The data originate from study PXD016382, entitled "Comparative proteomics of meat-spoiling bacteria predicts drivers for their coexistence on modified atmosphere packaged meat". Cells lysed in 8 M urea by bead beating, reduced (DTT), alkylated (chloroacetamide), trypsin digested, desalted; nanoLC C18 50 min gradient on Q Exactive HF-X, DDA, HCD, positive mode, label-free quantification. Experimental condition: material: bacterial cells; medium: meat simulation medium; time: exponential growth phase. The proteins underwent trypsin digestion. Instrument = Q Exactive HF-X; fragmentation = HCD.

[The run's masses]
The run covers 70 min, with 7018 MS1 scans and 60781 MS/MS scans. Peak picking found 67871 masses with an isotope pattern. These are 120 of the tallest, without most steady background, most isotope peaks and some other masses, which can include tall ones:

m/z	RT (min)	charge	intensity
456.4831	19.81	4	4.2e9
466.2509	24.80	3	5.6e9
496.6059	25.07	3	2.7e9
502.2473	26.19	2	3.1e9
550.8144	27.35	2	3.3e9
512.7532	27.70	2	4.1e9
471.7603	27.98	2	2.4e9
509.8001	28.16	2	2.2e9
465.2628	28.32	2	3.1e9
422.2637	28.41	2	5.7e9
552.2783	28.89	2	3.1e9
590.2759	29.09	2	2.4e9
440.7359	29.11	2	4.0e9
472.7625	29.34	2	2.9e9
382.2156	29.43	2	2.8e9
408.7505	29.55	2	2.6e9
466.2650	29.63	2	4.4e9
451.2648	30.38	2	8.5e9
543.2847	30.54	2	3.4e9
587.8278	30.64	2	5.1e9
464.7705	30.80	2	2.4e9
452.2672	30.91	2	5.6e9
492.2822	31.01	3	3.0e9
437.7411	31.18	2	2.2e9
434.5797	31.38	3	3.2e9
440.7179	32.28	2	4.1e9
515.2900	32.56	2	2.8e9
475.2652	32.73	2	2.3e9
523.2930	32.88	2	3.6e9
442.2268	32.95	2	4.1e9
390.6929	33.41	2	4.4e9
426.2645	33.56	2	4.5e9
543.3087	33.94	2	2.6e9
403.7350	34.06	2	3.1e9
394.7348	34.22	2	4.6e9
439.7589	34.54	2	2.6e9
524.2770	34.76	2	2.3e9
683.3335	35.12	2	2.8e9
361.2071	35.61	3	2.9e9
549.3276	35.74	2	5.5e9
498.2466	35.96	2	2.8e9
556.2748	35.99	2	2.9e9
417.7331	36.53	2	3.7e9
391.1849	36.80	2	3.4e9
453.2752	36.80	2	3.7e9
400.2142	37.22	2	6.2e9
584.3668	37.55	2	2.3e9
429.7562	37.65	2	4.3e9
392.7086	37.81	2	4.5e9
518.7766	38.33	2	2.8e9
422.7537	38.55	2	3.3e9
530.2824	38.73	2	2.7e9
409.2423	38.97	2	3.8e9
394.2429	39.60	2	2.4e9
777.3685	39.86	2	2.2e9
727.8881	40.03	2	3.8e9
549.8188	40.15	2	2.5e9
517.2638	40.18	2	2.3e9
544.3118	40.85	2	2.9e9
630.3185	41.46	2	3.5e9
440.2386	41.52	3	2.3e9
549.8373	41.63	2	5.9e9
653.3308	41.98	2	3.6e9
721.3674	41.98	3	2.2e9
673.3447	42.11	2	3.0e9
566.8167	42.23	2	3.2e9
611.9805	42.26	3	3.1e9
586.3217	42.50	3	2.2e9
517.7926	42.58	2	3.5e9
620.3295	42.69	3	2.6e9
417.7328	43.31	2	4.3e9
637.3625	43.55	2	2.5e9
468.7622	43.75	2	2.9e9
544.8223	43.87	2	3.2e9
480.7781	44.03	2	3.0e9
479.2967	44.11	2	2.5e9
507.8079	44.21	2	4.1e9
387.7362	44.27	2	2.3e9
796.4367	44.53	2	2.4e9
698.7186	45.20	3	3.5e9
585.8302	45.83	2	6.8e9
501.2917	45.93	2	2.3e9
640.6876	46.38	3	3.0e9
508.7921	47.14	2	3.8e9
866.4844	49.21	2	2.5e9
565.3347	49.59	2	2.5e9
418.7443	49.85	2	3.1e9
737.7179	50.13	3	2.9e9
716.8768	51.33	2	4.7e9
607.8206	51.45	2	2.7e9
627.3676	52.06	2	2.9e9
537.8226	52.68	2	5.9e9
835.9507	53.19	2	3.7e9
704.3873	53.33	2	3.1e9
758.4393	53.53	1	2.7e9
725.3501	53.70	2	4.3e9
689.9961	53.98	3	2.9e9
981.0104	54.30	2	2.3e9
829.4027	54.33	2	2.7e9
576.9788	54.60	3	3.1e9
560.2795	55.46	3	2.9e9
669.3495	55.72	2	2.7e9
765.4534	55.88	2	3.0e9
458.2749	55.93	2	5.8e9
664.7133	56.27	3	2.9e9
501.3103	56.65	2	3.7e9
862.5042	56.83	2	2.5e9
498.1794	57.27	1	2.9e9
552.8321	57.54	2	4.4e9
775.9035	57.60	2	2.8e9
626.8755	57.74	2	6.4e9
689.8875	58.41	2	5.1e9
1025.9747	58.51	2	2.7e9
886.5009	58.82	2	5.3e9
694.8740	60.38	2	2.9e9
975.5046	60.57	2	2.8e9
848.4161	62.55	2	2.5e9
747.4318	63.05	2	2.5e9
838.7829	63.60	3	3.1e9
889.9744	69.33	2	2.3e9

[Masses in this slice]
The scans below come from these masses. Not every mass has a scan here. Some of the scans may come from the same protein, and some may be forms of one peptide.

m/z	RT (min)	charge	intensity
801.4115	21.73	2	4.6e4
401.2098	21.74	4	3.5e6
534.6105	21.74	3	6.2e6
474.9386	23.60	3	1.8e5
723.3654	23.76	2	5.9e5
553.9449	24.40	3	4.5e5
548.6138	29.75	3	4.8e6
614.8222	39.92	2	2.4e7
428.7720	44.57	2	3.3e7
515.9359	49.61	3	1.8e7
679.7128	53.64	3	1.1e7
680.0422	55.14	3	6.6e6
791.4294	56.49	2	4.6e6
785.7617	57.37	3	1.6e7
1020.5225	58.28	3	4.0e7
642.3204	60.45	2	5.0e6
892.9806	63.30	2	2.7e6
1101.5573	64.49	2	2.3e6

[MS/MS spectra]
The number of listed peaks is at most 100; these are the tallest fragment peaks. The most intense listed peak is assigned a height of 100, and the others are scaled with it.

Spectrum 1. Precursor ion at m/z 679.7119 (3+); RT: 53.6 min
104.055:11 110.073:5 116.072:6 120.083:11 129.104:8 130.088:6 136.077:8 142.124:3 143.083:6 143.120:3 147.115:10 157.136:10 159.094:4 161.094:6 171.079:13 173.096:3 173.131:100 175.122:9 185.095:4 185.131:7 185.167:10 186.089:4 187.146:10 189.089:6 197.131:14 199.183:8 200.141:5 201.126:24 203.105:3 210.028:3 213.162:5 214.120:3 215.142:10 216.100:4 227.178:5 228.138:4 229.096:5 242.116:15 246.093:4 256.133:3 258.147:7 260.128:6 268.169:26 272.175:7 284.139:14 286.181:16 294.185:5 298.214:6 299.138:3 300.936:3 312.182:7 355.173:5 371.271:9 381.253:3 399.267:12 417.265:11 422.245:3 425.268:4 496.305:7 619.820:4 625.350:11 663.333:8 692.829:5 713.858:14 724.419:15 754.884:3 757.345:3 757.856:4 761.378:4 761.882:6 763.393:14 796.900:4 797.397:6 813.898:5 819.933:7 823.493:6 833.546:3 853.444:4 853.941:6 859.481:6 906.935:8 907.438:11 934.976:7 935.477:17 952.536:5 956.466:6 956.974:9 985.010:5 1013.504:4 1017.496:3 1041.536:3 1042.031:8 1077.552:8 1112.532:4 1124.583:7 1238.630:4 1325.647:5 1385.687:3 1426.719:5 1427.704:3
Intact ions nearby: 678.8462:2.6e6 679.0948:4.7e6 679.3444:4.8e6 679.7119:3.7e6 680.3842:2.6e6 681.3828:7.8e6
Peak annotations: 268.169 (b3-H2O), 286.181 (b3), 724.419 (y6), 197.131 (b2-H2O), 713.858 (y13(2+)), 763.393 (y14(2+)), 399.267 (b4), 625.350 (y5), 187.146 (a2), 215.142 (b2), 175.122 (y1), 371.271 (a4), 663.333 (y12(2+)), 496.305 (y4), 819.933 (y15(2+)), 1124.583 (y10), 312.182 (y2), 823.493 (y7), 298.214 (internal ALI), 952.536 (y8), 1325.647 (y12), 110.073 (H immonium), 1426.719 (y13), 619.820 (y11(2+)), 425.268 (y3), 1238.630 (y11), 754.884 (y14-NH3(2+)), 381.253 (b4-H2O)
Best match: LTALIVTSNGDEVVEALHR 0.99
Source protein: YitT family protein (KII88_01005, A0AB35FX94)

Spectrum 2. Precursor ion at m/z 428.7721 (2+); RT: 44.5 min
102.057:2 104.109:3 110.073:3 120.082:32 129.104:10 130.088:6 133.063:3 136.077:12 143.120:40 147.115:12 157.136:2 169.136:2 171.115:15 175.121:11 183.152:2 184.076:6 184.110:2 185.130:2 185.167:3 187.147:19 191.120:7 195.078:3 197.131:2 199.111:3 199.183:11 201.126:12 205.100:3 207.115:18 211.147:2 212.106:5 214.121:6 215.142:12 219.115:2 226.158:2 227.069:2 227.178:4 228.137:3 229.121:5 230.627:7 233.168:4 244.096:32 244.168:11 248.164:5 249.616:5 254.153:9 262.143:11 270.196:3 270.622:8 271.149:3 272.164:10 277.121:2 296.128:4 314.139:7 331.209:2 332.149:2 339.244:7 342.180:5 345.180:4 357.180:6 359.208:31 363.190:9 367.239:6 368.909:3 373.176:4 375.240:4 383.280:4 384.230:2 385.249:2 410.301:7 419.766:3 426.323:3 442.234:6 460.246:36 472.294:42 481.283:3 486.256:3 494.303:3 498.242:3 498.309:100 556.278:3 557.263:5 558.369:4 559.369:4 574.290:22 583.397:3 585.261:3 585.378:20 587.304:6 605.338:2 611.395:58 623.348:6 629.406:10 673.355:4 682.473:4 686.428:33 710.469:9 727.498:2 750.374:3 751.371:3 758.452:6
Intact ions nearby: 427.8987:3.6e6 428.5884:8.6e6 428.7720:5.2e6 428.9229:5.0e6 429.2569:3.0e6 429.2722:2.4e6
Peak annotations: 472.294 (y4), 143.120 (a2), 686.428 (y6), 359.208 (y3), 585.378 (y5), 171.115 (b2), 175.121 (y1), 244.168 (a3), 272.164 (b3), 254.153 (b3-H2O), 367.239 (b4-H2O), 342.180 (y3-NH3), 419.766 (precursor-H2O(2+)), 228.137 (y4-NH3(2+)), 385.249 (b4)
Best match: GITILPSR 0.70; or anything else 0.30
Source protein: YitT family protein (KII88_01005, A0AB35FX94), if the peptide is right
Apparently also in the isolation window: RLIDIVNPTDK (3+), giving 147.115 (y1), 262.143 (y2), 270.196 (b2), 363.190 (y3), 383.280 (b3), 460.246 (y4), 498.309 (b4), 574.290 (y5), 611.395 (b5), 673.355 (y6), 710.469 (b6)

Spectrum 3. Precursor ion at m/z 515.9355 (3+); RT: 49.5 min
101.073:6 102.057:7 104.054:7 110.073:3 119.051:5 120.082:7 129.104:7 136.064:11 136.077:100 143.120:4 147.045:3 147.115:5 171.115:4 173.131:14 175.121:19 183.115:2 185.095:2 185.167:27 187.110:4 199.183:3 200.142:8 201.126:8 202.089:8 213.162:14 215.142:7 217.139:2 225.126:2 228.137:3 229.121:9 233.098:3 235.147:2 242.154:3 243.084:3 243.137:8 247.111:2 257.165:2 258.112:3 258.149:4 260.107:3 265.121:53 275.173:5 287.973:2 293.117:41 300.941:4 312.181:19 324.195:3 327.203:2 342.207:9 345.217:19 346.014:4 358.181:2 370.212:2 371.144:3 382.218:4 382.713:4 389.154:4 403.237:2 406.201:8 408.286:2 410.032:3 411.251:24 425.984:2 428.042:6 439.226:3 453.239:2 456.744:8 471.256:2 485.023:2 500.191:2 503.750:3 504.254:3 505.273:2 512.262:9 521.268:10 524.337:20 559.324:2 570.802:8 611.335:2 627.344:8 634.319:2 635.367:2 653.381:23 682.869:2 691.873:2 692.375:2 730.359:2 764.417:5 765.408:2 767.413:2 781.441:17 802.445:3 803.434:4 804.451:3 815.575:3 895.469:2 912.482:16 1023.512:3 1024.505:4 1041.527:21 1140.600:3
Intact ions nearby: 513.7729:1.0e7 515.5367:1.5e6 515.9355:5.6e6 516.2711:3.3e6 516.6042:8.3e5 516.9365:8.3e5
Peak annotations: 136.077 (Y immonium), 265.121 (a2), 293.117 (b2), 185.167 (internal LV-CO), 411.251 (y3), 653.381 (y5), 1041.527 (y8), 524.337 (y4), 175.121 (y1), 312.181 (y2), 781.441 (y6), 912.482 (y7), 213.162 (internal LV), 521.268 (y8(2+)), 512.262 (y8-H2O(2+)), 342.207 (internal ELV), 229.121 (internal VE), 627.344 (y10(2+)), 570.802 (y9(2+)), 406.201 (b3), 243.137 (internal EL), 456.744 (y7(2+)), 201.126 (internal VE-CO), 102.057 (E immonium), 104.054 (M immonium), 215.142 (internal EL-CO), 101.073 (Q immonium), 764.417 (y6-NH3), 382.713 (y6-NH3(2+)), 382.218 (y6-H2O(2+)), 389.154 (internal EMQ), 1024.505 (y8-NH3), 1140.600 (y9), 260.107 (internal MQ), 258.112 (internal QE), 371.144 (internal EMQ-H2O), 1023.512 (y8-H2O), 324.195 (internal ELV-H2O), 110.073 (H immonium), 692.375 (y11(2+) isotope), 634.319 (b5), 225.126 (internal EL-H2O), 691.873 (y11(2+)), 505.273 (b4), 635.367 (y5-H2O)
Best match: YELVEMQEIVHR 0.99
Source protein: YitT family protein (KII88_01005, A0AB35FX94)

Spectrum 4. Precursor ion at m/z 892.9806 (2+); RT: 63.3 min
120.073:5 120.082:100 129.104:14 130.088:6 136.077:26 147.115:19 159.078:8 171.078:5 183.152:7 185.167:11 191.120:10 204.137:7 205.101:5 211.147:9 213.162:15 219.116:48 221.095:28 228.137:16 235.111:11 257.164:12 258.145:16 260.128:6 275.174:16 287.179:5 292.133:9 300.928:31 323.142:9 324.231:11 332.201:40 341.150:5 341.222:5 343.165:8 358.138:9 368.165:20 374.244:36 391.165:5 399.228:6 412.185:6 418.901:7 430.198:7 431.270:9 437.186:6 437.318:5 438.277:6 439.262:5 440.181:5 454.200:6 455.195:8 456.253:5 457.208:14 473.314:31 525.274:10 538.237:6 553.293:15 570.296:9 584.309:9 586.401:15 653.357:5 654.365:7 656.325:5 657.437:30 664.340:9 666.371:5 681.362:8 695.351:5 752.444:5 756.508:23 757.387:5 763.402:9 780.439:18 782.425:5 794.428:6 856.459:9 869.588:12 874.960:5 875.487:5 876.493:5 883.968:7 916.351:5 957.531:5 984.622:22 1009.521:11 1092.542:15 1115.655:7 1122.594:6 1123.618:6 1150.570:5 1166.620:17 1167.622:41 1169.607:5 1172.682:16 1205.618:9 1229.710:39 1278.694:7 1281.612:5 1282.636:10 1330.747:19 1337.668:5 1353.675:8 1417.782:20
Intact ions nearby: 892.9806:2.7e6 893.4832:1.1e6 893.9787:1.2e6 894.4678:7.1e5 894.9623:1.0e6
Peak annotations: 120.082 (F immonium), 1229.710 (y12), 374.244 (y3), 473.314 (y4), 657.437 (y6), 221.095 (b2), 136.077 (Y immonium), 756.508 (y7), 984.622 (y9), 1417.782 (y14), 368.165 (b3), 1330.747 (y13), 147.115 (y1), 1172.682 (y11), 275.174 (y2), 258.145 (y2-NH3), 228.137 (internal VQ), 213.162 (internal IV), 586.401 (y5), 129.104 (y1-H2O), 869.588 (y8), 257.164 (y2-H2O), 185.167 (internal IV-CO), 235.111 (internal FS), 292.133 (internal GFS), 455.195 (b4), 159.078 (internal TG), 883.968 (precursor-H2O(2+)), 1115.655 (y10), 437.186 (b4-H2O), 399.228 (internal DIVA), 538.237 (b5-H2O), 130.088 (y1-NH3), 916.351 (b9), 205.101 (internal GF)
Best match: YGFSTGGMDIVALVVQK 0.99
Source protein: YitT family protein (KII88_01005, A0AB35FX94)

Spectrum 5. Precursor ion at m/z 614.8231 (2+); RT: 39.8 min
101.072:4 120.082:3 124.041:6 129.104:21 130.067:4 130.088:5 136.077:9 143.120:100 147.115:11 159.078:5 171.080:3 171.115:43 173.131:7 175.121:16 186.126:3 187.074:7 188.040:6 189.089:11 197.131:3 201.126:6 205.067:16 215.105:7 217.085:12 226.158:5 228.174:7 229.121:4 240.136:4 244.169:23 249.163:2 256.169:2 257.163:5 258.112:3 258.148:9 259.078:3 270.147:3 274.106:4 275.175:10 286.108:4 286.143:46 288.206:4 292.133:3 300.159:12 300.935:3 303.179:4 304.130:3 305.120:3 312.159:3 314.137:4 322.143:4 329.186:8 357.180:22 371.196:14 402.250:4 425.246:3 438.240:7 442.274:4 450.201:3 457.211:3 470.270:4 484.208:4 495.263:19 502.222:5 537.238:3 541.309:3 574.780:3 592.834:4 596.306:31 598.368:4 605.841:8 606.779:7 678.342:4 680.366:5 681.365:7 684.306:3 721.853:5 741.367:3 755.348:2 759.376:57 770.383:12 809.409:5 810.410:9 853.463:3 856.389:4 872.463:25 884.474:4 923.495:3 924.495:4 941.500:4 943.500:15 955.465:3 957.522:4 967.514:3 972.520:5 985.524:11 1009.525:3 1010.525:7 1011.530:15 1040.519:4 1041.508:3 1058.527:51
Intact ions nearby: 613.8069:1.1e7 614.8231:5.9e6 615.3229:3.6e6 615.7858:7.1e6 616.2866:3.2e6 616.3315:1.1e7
Peak annotations: 143.120 (a2), 759.376 (y6), 1058.527 (y9), 286.143 (b3), 171.115 (b2), 596.306 (y5), 872.463 (y7), 357.180 (b4), 129.104 (y1-H2O), 495.263 (y4), 943.500 (y8), 300.159 (internal DAL), 147.115 (y1), 275.175 (y2), 136.077 (Y immonium), 258.148 (a3), 329.186 (a4), 187.074 (internal DA), 438.240 (y3), 215.105 (internal VD), 257.163 (y2-H2O), 159.078 (internal TG), 130.088 (y1-NH3), 322.143 (internal YTG), 1040.519 (y9-H2O), 442.274 (a5), 470.270 (b5), 101.072 (Q immonium), 304.130 (internal YTG-H2O), 450.201 (internal TGYQ), 1041.508 (y9-NH3), 741.367 (y6-H2O), 292.133 (internal YQ)
Best match: AVDALYTGYQK 0.99
Source protein: YitT family protein (KII88_01005, A0AB35FX94)
Apparently also in the isolation window: QM[Oxidation]VTAFGMSDK (2+), giving 537.238 (y5), 684.306 (y6), 755.348 (y7), 955.465 (y9)

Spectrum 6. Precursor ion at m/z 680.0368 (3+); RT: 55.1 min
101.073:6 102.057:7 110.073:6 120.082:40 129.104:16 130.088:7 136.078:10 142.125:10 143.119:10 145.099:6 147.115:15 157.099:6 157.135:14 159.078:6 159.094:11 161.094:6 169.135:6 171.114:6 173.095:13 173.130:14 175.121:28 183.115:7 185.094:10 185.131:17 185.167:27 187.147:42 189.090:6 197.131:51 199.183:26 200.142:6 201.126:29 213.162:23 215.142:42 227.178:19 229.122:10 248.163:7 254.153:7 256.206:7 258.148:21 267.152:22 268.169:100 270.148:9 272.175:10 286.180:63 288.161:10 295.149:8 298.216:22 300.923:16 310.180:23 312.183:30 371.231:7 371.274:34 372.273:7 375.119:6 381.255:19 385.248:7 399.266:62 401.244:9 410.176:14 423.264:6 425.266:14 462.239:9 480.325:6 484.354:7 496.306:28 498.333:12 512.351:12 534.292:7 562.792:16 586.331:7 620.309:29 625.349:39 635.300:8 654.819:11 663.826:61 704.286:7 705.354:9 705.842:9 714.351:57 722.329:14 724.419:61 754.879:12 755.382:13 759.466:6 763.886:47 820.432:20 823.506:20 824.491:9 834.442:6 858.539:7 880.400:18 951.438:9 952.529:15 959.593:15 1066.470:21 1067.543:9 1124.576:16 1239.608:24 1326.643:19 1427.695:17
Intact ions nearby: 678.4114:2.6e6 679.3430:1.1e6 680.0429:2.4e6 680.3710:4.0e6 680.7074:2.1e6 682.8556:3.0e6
Against scan 1, this peptide measures about 0.97 Da heavier. Shared peaks include that scan's y1, y2, y3, y4, y5, y6, y8 and y10. Moved by the same mass, divided by the ion's charge: that scan's y11 to 1239.608, y11(2+) to 620.309, y12 to 1326.643, y12(2+) to 663.826, y13 to 1427.695.
Peak annotations: 268.169 (b3-H2O), 286.180 (b3), 399.266 (b4), 724.419 (y6), 663.826 (y12(2+)), 714.351 (y13(2+)), 197.131 (b2-H2O), 763.886 (y14(2+)), 215.142 (b2), 187.147 (a2), 625.349 (y5), 312.183 (y2), 201.126 (internal VT), 620.309 (y11(2+)), 496.306 (y4), 175.121 (y1), 185.167 (internal IV-CO), 199.183 (internal LI-CO), 1239.608 (y11), 213.162 (internal IV), 298.216 (internal ALI), 820.432 (y15(2+)), 381.255 (b4-H2O), 227.178 (internal LI), 1326.643 (y12), 1427.695 (y13), 185.131 (internal AL), 562.792 (y10(2+)), 1124.576 (y10), 952.529 (y8), 425.266 (y3), 173.130 (internal VT-CO), 157.135 (internal AL-CO), 173.095 (internal TA), 755.382 (y14-H2O(2+) isotope), 512.351 (b5), 754.879 (y14-H2O(2+)), 654.819 (y12-H2O(2+)), 288.161 (internal VTS), 229.122 (internal EV), 401.244 (internal IVTS), 270.148 (internal VTS-H2O), 705.842 (y13-NH3(2+)), 183.115 (internal VT-H2O), 102.057 (E immonium), 484.354 (a5), 110.073 (H immonium), 375.119 (internal SN[Deamidated]GD), 161.094 (internal TS-CO), 145.099 (internal TA-CO), 189.090 (internal TS)
Best match: LTALIVTSN[Deamidated]GDEVVEALHR 0.99
Source protein: YitT family protein (KII88_01005, A0AB35FX94)

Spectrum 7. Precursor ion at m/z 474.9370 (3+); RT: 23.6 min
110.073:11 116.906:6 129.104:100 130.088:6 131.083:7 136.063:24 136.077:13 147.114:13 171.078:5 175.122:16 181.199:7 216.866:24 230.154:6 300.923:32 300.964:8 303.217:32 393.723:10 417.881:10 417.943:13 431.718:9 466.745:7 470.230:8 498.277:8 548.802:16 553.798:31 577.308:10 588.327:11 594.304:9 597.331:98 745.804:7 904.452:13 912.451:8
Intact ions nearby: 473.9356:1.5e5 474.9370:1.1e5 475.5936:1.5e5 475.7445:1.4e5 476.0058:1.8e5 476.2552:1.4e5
Peak annotations: nothing assigned
Best match: no confident match

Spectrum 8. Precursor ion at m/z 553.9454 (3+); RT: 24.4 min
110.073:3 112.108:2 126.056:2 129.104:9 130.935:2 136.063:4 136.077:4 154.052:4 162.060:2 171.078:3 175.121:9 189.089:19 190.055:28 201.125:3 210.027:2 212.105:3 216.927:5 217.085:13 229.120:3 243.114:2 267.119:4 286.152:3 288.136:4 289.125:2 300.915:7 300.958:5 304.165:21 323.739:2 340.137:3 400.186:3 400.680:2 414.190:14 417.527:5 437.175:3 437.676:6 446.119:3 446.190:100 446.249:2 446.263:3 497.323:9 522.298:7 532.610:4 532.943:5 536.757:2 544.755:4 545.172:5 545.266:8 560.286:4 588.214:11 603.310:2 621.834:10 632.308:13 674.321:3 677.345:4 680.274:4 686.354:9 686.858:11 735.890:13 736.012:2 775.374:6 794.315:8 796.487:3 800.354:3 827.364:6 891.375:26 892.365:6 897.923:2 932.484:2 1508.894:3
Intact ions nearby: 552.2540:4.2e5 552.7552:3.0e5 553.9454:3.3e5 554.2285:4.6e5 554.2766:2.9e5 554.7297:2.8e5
Peak annotations: 190.055 (b1), 735.890 (y13(2+)), 686.858 (y12(2+) isotope), 621.834 (y11(2+)), 497.323 (y4), 686.354 (y12(2+)), 175.121 (y1), 532.943 (precursor-CH4SO(3+) isotope), 677.345 (y12-H2O(2+)), 532.610 (precursor-CH4SO(3+)), 796.487 (y7), 289.125 (b2), 162.060 (a1)
Best match: [Acetyl]-M[Oxidation]VETTEDGNKPPKR 0.90
Source protein: Amino acid permease (KII88_03640, A0AB35FYB8)

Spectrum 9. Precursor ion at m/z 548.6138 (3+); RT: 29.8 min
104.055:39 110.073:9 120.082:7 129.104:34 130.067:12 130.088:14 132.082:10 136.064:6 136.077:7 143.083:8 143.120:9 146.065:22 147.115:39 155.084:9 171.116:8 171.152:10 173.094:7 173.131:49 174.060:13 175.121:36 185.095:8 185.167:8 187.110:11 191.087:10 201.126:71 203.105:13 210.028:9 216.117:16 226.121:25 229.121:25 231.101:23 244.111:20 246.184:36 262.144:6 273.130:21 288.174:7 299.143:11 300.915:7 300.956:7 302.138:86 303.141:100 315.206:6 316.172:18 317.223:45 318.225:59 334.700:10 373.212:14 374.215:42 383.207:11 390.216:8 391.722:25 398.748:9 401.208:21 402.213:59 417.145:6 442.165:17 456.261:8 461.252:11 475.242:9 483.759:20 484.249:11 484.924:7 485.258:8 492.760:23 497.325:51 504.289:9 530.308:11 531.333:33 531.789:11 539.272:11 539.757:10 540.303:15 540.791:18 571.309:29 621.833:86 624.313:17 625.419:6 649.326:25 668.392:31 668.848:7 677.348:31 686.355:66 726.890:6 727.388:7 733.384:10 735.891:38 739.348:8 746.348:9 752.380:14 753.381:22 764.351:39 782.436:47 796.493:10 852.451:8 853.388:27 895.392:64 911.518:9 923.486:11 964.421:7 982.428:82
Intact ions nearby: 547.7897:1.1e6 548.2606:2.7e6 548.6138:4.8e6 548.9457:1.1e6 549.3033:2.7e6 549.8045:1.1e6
Relative to scan 8, the neutral mass is about 15.99 Da lighter. Shared peaks include that scan's y1, y4, y7, y11(2+), y12(2+) and y13(2+). Moved by the same mass: scan 8's b1 to 174.060, b2 to 273.130.
Peak annotations: 621.833 (y11(2+)), 686.355 (y12(2+)), 497.325 (y4), 104.055 (M immonium), 735.891 (y13(2+)), 175.121 (y1), 677.348 (y12-H2O(2+)), 571.309 (y10(2+)), 146.065 (a1), 273.130 (b2), 174.060 (b1), 796.493 (y7), 911.518 (y8), 398.748 (y7(2+)), 456.261 (y8(2+)), 727.388 (y13-H2O(2+) isotope), 726.890 (y13-H2O(2+)), 625.419 (y5)
Best match: [Acetyl]-MVETTEDGNKPPKR 0.99
Source protein: Amino acid permease (KII88_03640, A0AB35FYB8)
Apparently also in the isolation window: ATAVQYAGTGR (2+), giving 173.094 (b2), 390.216 (y4), 461.252 (y5), 624.313 (y6), 752.380 (y7)

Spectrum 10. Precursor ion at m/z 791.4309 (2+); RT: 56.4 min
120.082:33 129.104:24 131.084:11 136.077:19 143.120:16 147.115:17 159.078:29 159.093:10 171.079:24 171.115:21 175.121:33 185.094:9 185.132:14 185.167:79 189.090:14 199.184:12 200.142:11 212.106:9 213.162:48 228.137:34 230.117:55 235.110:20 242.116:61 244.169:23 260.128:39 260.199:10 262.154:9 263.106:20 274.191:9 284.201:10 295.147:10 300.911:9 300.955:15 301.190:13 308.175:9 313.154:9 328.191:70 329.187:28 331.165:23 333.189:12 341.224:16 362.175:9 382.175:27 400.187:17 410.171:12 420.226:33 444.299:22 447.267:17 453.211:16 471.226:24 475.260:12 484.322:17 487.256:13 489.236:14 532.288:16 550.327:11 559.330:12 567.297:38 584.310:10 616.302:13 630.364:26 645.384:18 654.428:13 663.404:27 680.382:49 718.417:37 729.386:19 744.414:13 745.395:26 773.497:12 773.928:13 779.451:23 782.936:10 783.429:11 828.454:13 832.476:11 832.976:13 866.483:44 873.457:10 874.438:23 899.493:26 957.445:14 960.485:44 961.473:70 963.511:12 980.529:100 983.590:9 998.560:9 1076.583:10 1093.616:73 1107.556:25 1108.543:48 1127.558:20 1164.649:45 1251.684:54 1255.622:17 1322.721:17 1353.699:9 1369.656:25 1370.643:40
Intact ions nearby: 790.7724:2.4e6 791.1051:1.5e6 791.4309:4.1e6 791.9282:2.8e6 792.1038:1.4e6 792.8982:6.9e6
Peak annotations: 980.529 (y9), 1093.616 (y10), 242.116 (b3-H2O), 230.117 (internal SAA), 1251.684 (y12), 680.382 (y6), 1164.649 (y11), 866.483 (y8), 260.128 (b3), 567.297 (y5), 420.226 (y4), 120.082 (F immonium), 175.121 (y1), 171.079 (b2-H2O), 471.226 (b6-H2O), 779.451 (y7), 331.165 (b4), 1322.721 (y13), 447.267 (internal SVLF), 400.187 (b5-H2O), 489.236 (b6), 189.090 (b2), 333.189 (y3), 1076.583 (y10-NH3), 584.310 (b7-H2O), 313.154 (b4-H2O), 212.106 (internal SAA-H2O), 262.154 (y2)
Best match: TSAASALNSVLFSASR 0.99
Source protein: Amino acid permease (KII88_03640, A0AB35FYB8)

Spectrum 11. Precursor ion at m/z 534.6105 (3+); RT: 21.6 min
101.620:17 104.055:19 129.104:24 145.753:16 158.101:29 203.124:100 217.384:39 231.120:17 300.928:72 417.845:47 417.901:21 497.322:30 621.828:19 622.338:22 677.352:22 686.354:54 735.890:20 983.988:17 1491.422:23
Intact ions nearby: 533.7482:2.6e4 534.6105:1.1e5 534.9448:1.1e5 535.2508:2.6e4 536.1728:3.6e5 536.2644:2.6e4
Compared with scan 9, this peptide measures about 42.01 Da lighter. The peaks in common include scan 9's y4, y11(2+), y12(2+) and y13(2+). Shifted by that mass: that scan's b2 to 231.120.
Peak annotations: 203.124 (a2), 686.354 (y12(2+)), 497.322 (y4), 677.352 (y12-H2O(2+)), 735.890 (y13(2+)), 621.828 (y11(2+)), 104.055 (M immonium), 231.120 (b2)
Best match: MVETTEDGNKPPKR 0.90
Source protein: Amino acid permease (KII88_03640, A0AB35FYB8)

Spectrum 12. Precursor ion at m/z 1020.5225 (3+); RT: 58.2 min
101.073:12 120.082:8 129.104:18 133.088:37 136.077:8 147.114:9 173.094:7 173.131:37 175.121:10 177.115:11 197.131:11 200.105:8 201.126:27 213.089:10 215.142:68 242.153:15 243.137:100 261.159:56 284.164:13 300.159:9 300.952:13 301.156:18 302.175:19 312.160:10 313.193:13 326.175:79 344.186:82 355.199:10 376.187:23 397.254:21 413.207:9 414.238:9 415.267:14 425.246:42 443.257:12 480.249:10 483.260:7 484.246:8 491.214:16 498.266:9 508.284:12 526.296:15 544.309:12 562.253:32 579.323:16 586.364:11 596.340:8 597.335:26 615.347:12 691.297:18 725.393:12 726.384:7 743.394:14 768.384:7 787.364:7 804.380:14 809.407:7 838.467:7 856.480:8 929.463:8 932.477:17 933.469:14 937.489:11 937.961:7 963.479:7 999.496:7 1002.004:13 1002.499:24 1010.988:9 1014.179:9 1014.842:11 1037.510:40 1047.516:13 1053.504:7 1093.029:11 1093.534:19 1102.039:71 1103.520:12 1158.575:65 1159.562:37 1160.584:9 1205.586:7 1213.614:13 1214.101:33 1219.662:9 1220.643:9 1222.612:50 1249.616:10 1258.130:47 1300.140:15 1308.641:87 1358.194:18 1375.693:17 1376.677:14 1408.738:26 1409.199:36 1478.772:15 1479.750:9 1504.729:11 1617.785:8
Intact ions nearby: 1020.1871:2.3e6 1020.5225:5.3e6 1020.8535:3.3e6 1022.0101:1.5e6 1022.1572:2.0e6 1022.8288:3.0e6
Peak annotations: 243.137 (b2), 1308.641 (y23(2+)), 344.186 (b3), 326.175 (b3-H2O), 1102.039 (y19(2+)), 215.142 (a2), 1158.575 (y20(2+)), 261.159 (y2), 1222.612 (y21(2+)), 1258.130 (y22(2+)), 425.246 (b4-H2O), 1037.510 (y18(2+)), 173.131 (internal TV-CO), 1214.101 (y21-NH3(2+)), 562.253 (y5), 201.126 (internal TV), 597.335 (b6-H2O), 1002.499 (y17(2+) isotope), 376.187 (y3), 1093.534 (y19-NH3(2+)), 302.175 (internal TVT), 301.156 (internal TAQ), 129.104 (y1-H2O), 691.297 (y6), 1358.194 (y24(2+)), 932.477 (y8), 1375.693 (y12), 491.214 (y4), 242.153 (internal QI), 526.296 (b5-H2O), 1300.140 (y23-NH3(2+)), 804.380 (y7), 743.394 (b7), 1213.614 (y21-H2O(2+)), 1047.516 (y9), 284.164 (internal TVT-H2O), 1002.004 (y17(2+)), 313.193 (internal AQI), 443.257 (b4), 615.347 (b6), 544.309 (b5), 725.393 (b7-H2O), 101.073 (Q immonium), 1504.729 (y13), 937.489 (y16(2+)), 1093.029 (y19-H2O(2+)), 1249.616 (y22-NH3(2+)), 1160.584 (y10), 414.238 (internal TAQI), 1014.179 (precursor-H2O(3+)), 147.114 (y1), 200.105 (internal AQ), 1617.785 (y14), 856.480 (b8), 173.094 (internal TA), 726.384 (b7-NH3), 809.407 (y14(2+)), 838.467 (b8-H2O), 787.364 (y7-NH3)
Best match: LETVTAQIEAEQQLESQLDKLEADDNK isolated at M+1 0.99
Source protein: YitT family protein (KII88_01005, A0AB35FX94)

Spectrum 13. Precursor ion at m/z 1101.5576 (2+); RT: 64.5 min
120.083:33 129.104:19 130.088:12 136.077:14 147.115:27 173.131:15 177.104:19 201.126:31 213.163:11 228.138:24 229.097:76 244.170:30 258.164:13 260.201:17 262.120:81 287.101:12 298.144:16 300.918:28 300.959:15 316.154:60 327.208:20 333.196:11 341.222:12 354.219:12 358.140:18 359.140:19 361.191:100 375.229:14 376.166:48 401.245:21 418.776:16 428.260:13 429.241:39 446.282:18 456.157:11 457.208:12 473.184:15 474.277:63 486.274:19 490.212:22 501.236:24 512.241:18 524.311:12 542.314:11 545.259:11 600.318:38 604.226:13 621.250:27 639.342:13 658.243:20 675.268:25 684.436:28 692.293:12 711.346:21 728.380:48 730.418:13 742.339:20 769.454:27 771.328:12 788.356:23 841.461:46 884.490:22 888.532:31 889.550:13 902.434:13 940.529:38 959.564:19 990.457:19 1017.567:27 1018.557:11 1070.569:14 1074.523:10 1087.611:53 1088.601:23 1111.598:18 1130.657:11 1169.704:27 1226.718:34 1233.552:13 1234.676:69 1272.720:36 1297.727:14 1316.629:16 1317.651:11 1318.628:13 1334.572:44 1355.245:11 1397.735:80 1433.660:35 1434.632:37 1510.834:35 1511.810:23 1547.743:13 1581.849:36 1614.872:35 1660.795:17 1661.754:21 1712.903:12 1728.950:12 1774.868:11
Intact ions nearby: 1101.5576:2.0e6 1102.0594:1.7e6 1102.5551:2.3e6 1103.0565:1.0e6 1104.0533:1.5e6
Peak annotations: 1397.735 (y11), 229.097 (b2), 1234.676 (y10), 1087.611 (y9), 728.380 (y6), 376.166 (b3), 841.461 (y7), 940.529 (y8), 600.318 (y5), 1581.849 (y13), 1510.834 (y12), 120.083 (F immonium), 244.170 (y2), 621.250 (b5), 147.115 (y1), 675.268 (b6-NH3), 788.356 (b7-NH3), 490.212 (b4), 711.346 (y6-NH3), 486.274 (y4), 359.140 (b3-NH3), 129.104 (y1-H2O), 473.184 (b4-NH3), 1070.569 (y9-NH3), 136.077 (Y immonium), 604.226 (b5-NH3), 692.293 (b6), 1712.903 (y14), 130.088 (y1-NH3), 354.219 (y3-H2O), 341.222 (internal VIQ)
Best match: NNFNMALYFFVIQNNQPK 0.99
Source protein: DUF4767 domain-containing protein (KIJ07_03375, A0ABS7V2B5)

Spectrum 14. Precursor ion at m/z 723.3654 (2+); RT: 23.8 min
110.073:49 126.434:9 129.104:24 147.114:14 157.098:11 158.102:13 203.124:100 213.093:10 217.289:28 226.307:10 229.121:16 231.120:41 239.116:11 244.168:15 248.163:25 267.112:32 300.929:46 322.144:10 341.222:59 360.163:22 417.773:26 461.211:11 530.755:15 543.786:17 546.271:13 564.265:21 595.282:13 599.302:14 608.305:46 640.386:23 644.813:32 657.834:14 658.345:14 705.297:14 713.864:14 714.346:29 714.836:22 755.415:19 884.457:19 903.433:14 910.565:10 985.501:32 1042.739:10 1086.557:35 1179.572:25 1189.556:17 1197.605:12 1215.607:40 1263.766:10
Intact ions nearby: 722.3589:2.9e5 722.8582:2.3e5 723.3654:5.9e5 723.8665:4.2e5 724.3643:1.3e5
Relative to scan 11, this peptide measures about 156.09 Da lighter. Shared peaks include scan 11's b2. Shifted by that mass, divided by the ion's charge: that scan's y4 to 341.222 (y3 here), y11(2+) to 543.786 (y10(2+) here), y12(2+) to 608.305 (y11(2+) here), y13(2+) to 657.834 (y12(2+) here).
Peak annotations: 203.124 (a2), 341.222 (y3), 608.305 (y11(2+)), 231.120 (b2), 1215.607 (y11), 1086.557 (y10), 985.501 (y9), 714.346 (precursor-H2O(2+)), 129.104 (y1-H2O), 640.386 (y6), 714.836 (precursor-NH3(2+)), 360.163 (b3), 755.415 (y7), 884.457 (y8), 543.786 (y10(2+)), 229.121 (internal VE), 244.168 (y2), 599.302 (y11-H2O(2+)), 147.114 (y1), 657.834 (y12(2+)), 1197.605 (y11-H2O), 461.211 (b4)
Best match: MVETTEDGNKPPK 0.90
Source protein: Amino acid permease (KII88_03640, A0AB35FYB8)

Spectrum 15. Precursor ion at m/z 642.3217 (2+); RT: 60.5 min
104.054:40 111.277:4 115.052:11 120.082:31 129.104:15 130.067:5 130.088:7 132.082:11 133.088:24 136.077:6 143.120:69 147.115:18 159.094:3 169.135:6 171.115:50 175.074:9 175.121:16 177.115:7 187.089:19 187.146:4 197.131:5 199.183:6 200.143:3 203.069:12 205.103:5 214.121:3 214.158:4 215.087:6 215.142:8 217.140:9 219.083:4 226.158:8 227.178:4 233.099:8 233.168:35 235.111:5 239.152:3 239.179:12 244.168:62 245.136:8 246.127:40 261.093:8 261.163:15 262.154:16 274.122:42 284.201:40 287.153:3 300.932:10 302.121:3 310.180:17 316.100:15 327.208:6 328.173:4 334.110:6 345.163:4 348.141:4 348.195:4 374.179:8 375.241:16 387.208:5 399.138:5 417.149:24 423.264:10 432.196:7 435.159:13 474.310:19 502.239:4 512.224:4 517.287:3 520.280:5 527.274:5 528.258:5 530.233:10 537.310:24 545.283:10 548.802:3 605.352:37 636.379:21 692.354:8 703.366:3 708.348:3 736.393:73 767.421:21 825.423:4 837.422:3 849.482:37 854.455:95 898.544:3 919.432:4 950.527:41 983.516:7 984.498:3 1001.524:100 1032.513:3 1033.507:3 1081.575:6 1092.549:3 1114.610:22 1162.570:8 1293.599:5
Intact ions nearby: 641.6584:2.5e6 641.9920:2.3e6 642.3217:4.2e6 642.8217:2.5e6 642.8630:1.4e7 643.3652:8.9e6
Peak annotations: 736.393 (y6), 950.527 (y8), 104.054 (M immonium), 605.352 (y5), 849.482 (y7), 417.149 (b4-H2O), 474.310 (y4), 375.241 (y3), 262.154 (y2), 175.121 (y1), 316.100 (b3-H2O), 435.159 (b4), 203.069 (b2), 530.233 (b5-H2O), 175.074 (a2), 334.110 (b3), 1081.575 (y9)
Best match: DSMTLMMVLSR 0.99
Source protein: YitT family protein (KII88_01005, A0AB35FX94)

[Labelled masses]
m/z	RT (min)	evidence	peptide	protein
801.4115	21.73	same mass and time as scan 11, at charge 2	MVETTEDGNKPPKR	Amino acid permease (A0AB35FYB8)
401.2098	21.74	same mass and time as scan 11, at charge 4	MVETTEDGNKPPKR	Amino acid permease (A0AB35FYB8)
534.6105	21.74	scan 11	MVETTEDGNKPPKR	Amino acid permease (A0AB35FYB8)
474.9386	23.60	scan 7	unlabelled	-
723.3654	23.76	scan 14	MVETTEDGNKPPK	Amino acid permease (A0AB35FYB8)
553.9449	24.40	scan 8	[Acetyl]-M[Oxidation]VETTEDGNKPPKR	Amino acid permease (A0AB35FYB8)
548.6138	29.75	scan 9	[Acetyl]-MVETTEDGNKPPKR	Amino acid permease (A0AB35FYB8)
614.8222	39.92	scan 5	AVDALYTGYQK	YitT family protein (A0AB35FX94)
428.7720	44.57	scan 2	GITILPSR (uncertain)	YitT family protein (A0AB35FX94), if the peptide is right
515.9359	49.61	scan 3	YELVEMQEIVHR	YitT family protein (A0AB35FX94)
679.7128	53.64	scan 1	LTALIVTSNGDEVVEALHR	YitT family protein (A0AB35FX94)
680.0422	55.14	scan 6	LTALIVTSN[Deamidated]GDEVVEALHR	YitT family protein (A0AB35FX94)
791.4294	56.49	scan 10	TSAASALNSVLFSASR	Amino acid permease (A0AB35FYB8)
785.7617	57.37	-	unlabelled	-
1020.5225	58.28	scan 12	LETVTAQIEAEQQLESQLDKLEADDNK isolated at M+1	YitT family protein (A0AB35FX94)
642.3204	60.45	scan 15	DSMTLMMVLSR	YitT family protein (A0AB35FX94)
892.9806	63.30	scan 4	YGFSTGGMDIVALVVQK	YitT family protein (A0AB35FX94)
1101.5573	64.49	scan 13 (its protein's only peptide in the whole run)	NNFNMALYFFVIQNNQPK	DUF4767 domain-containing protein (A0ABS7V2B5) (rests on one peptide)

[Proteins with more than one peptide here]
- Scans 1, 3, 4, 5, 6, 12 and 15: 6 peptides of YitT family protein (KII88_01005, A0AB35FX94). These scans cover residues 135-151, 194-223, 242-264 and 301-327 of its 327 residues. Scan 2 may belong here too.
- Scans 8, 9, 10, 11 and 14: 3 peptides of Amino acid permease (KII88_03640, A0AB35FYB8). These scans cover residues 1-14 and 297-312 of its 457 residues.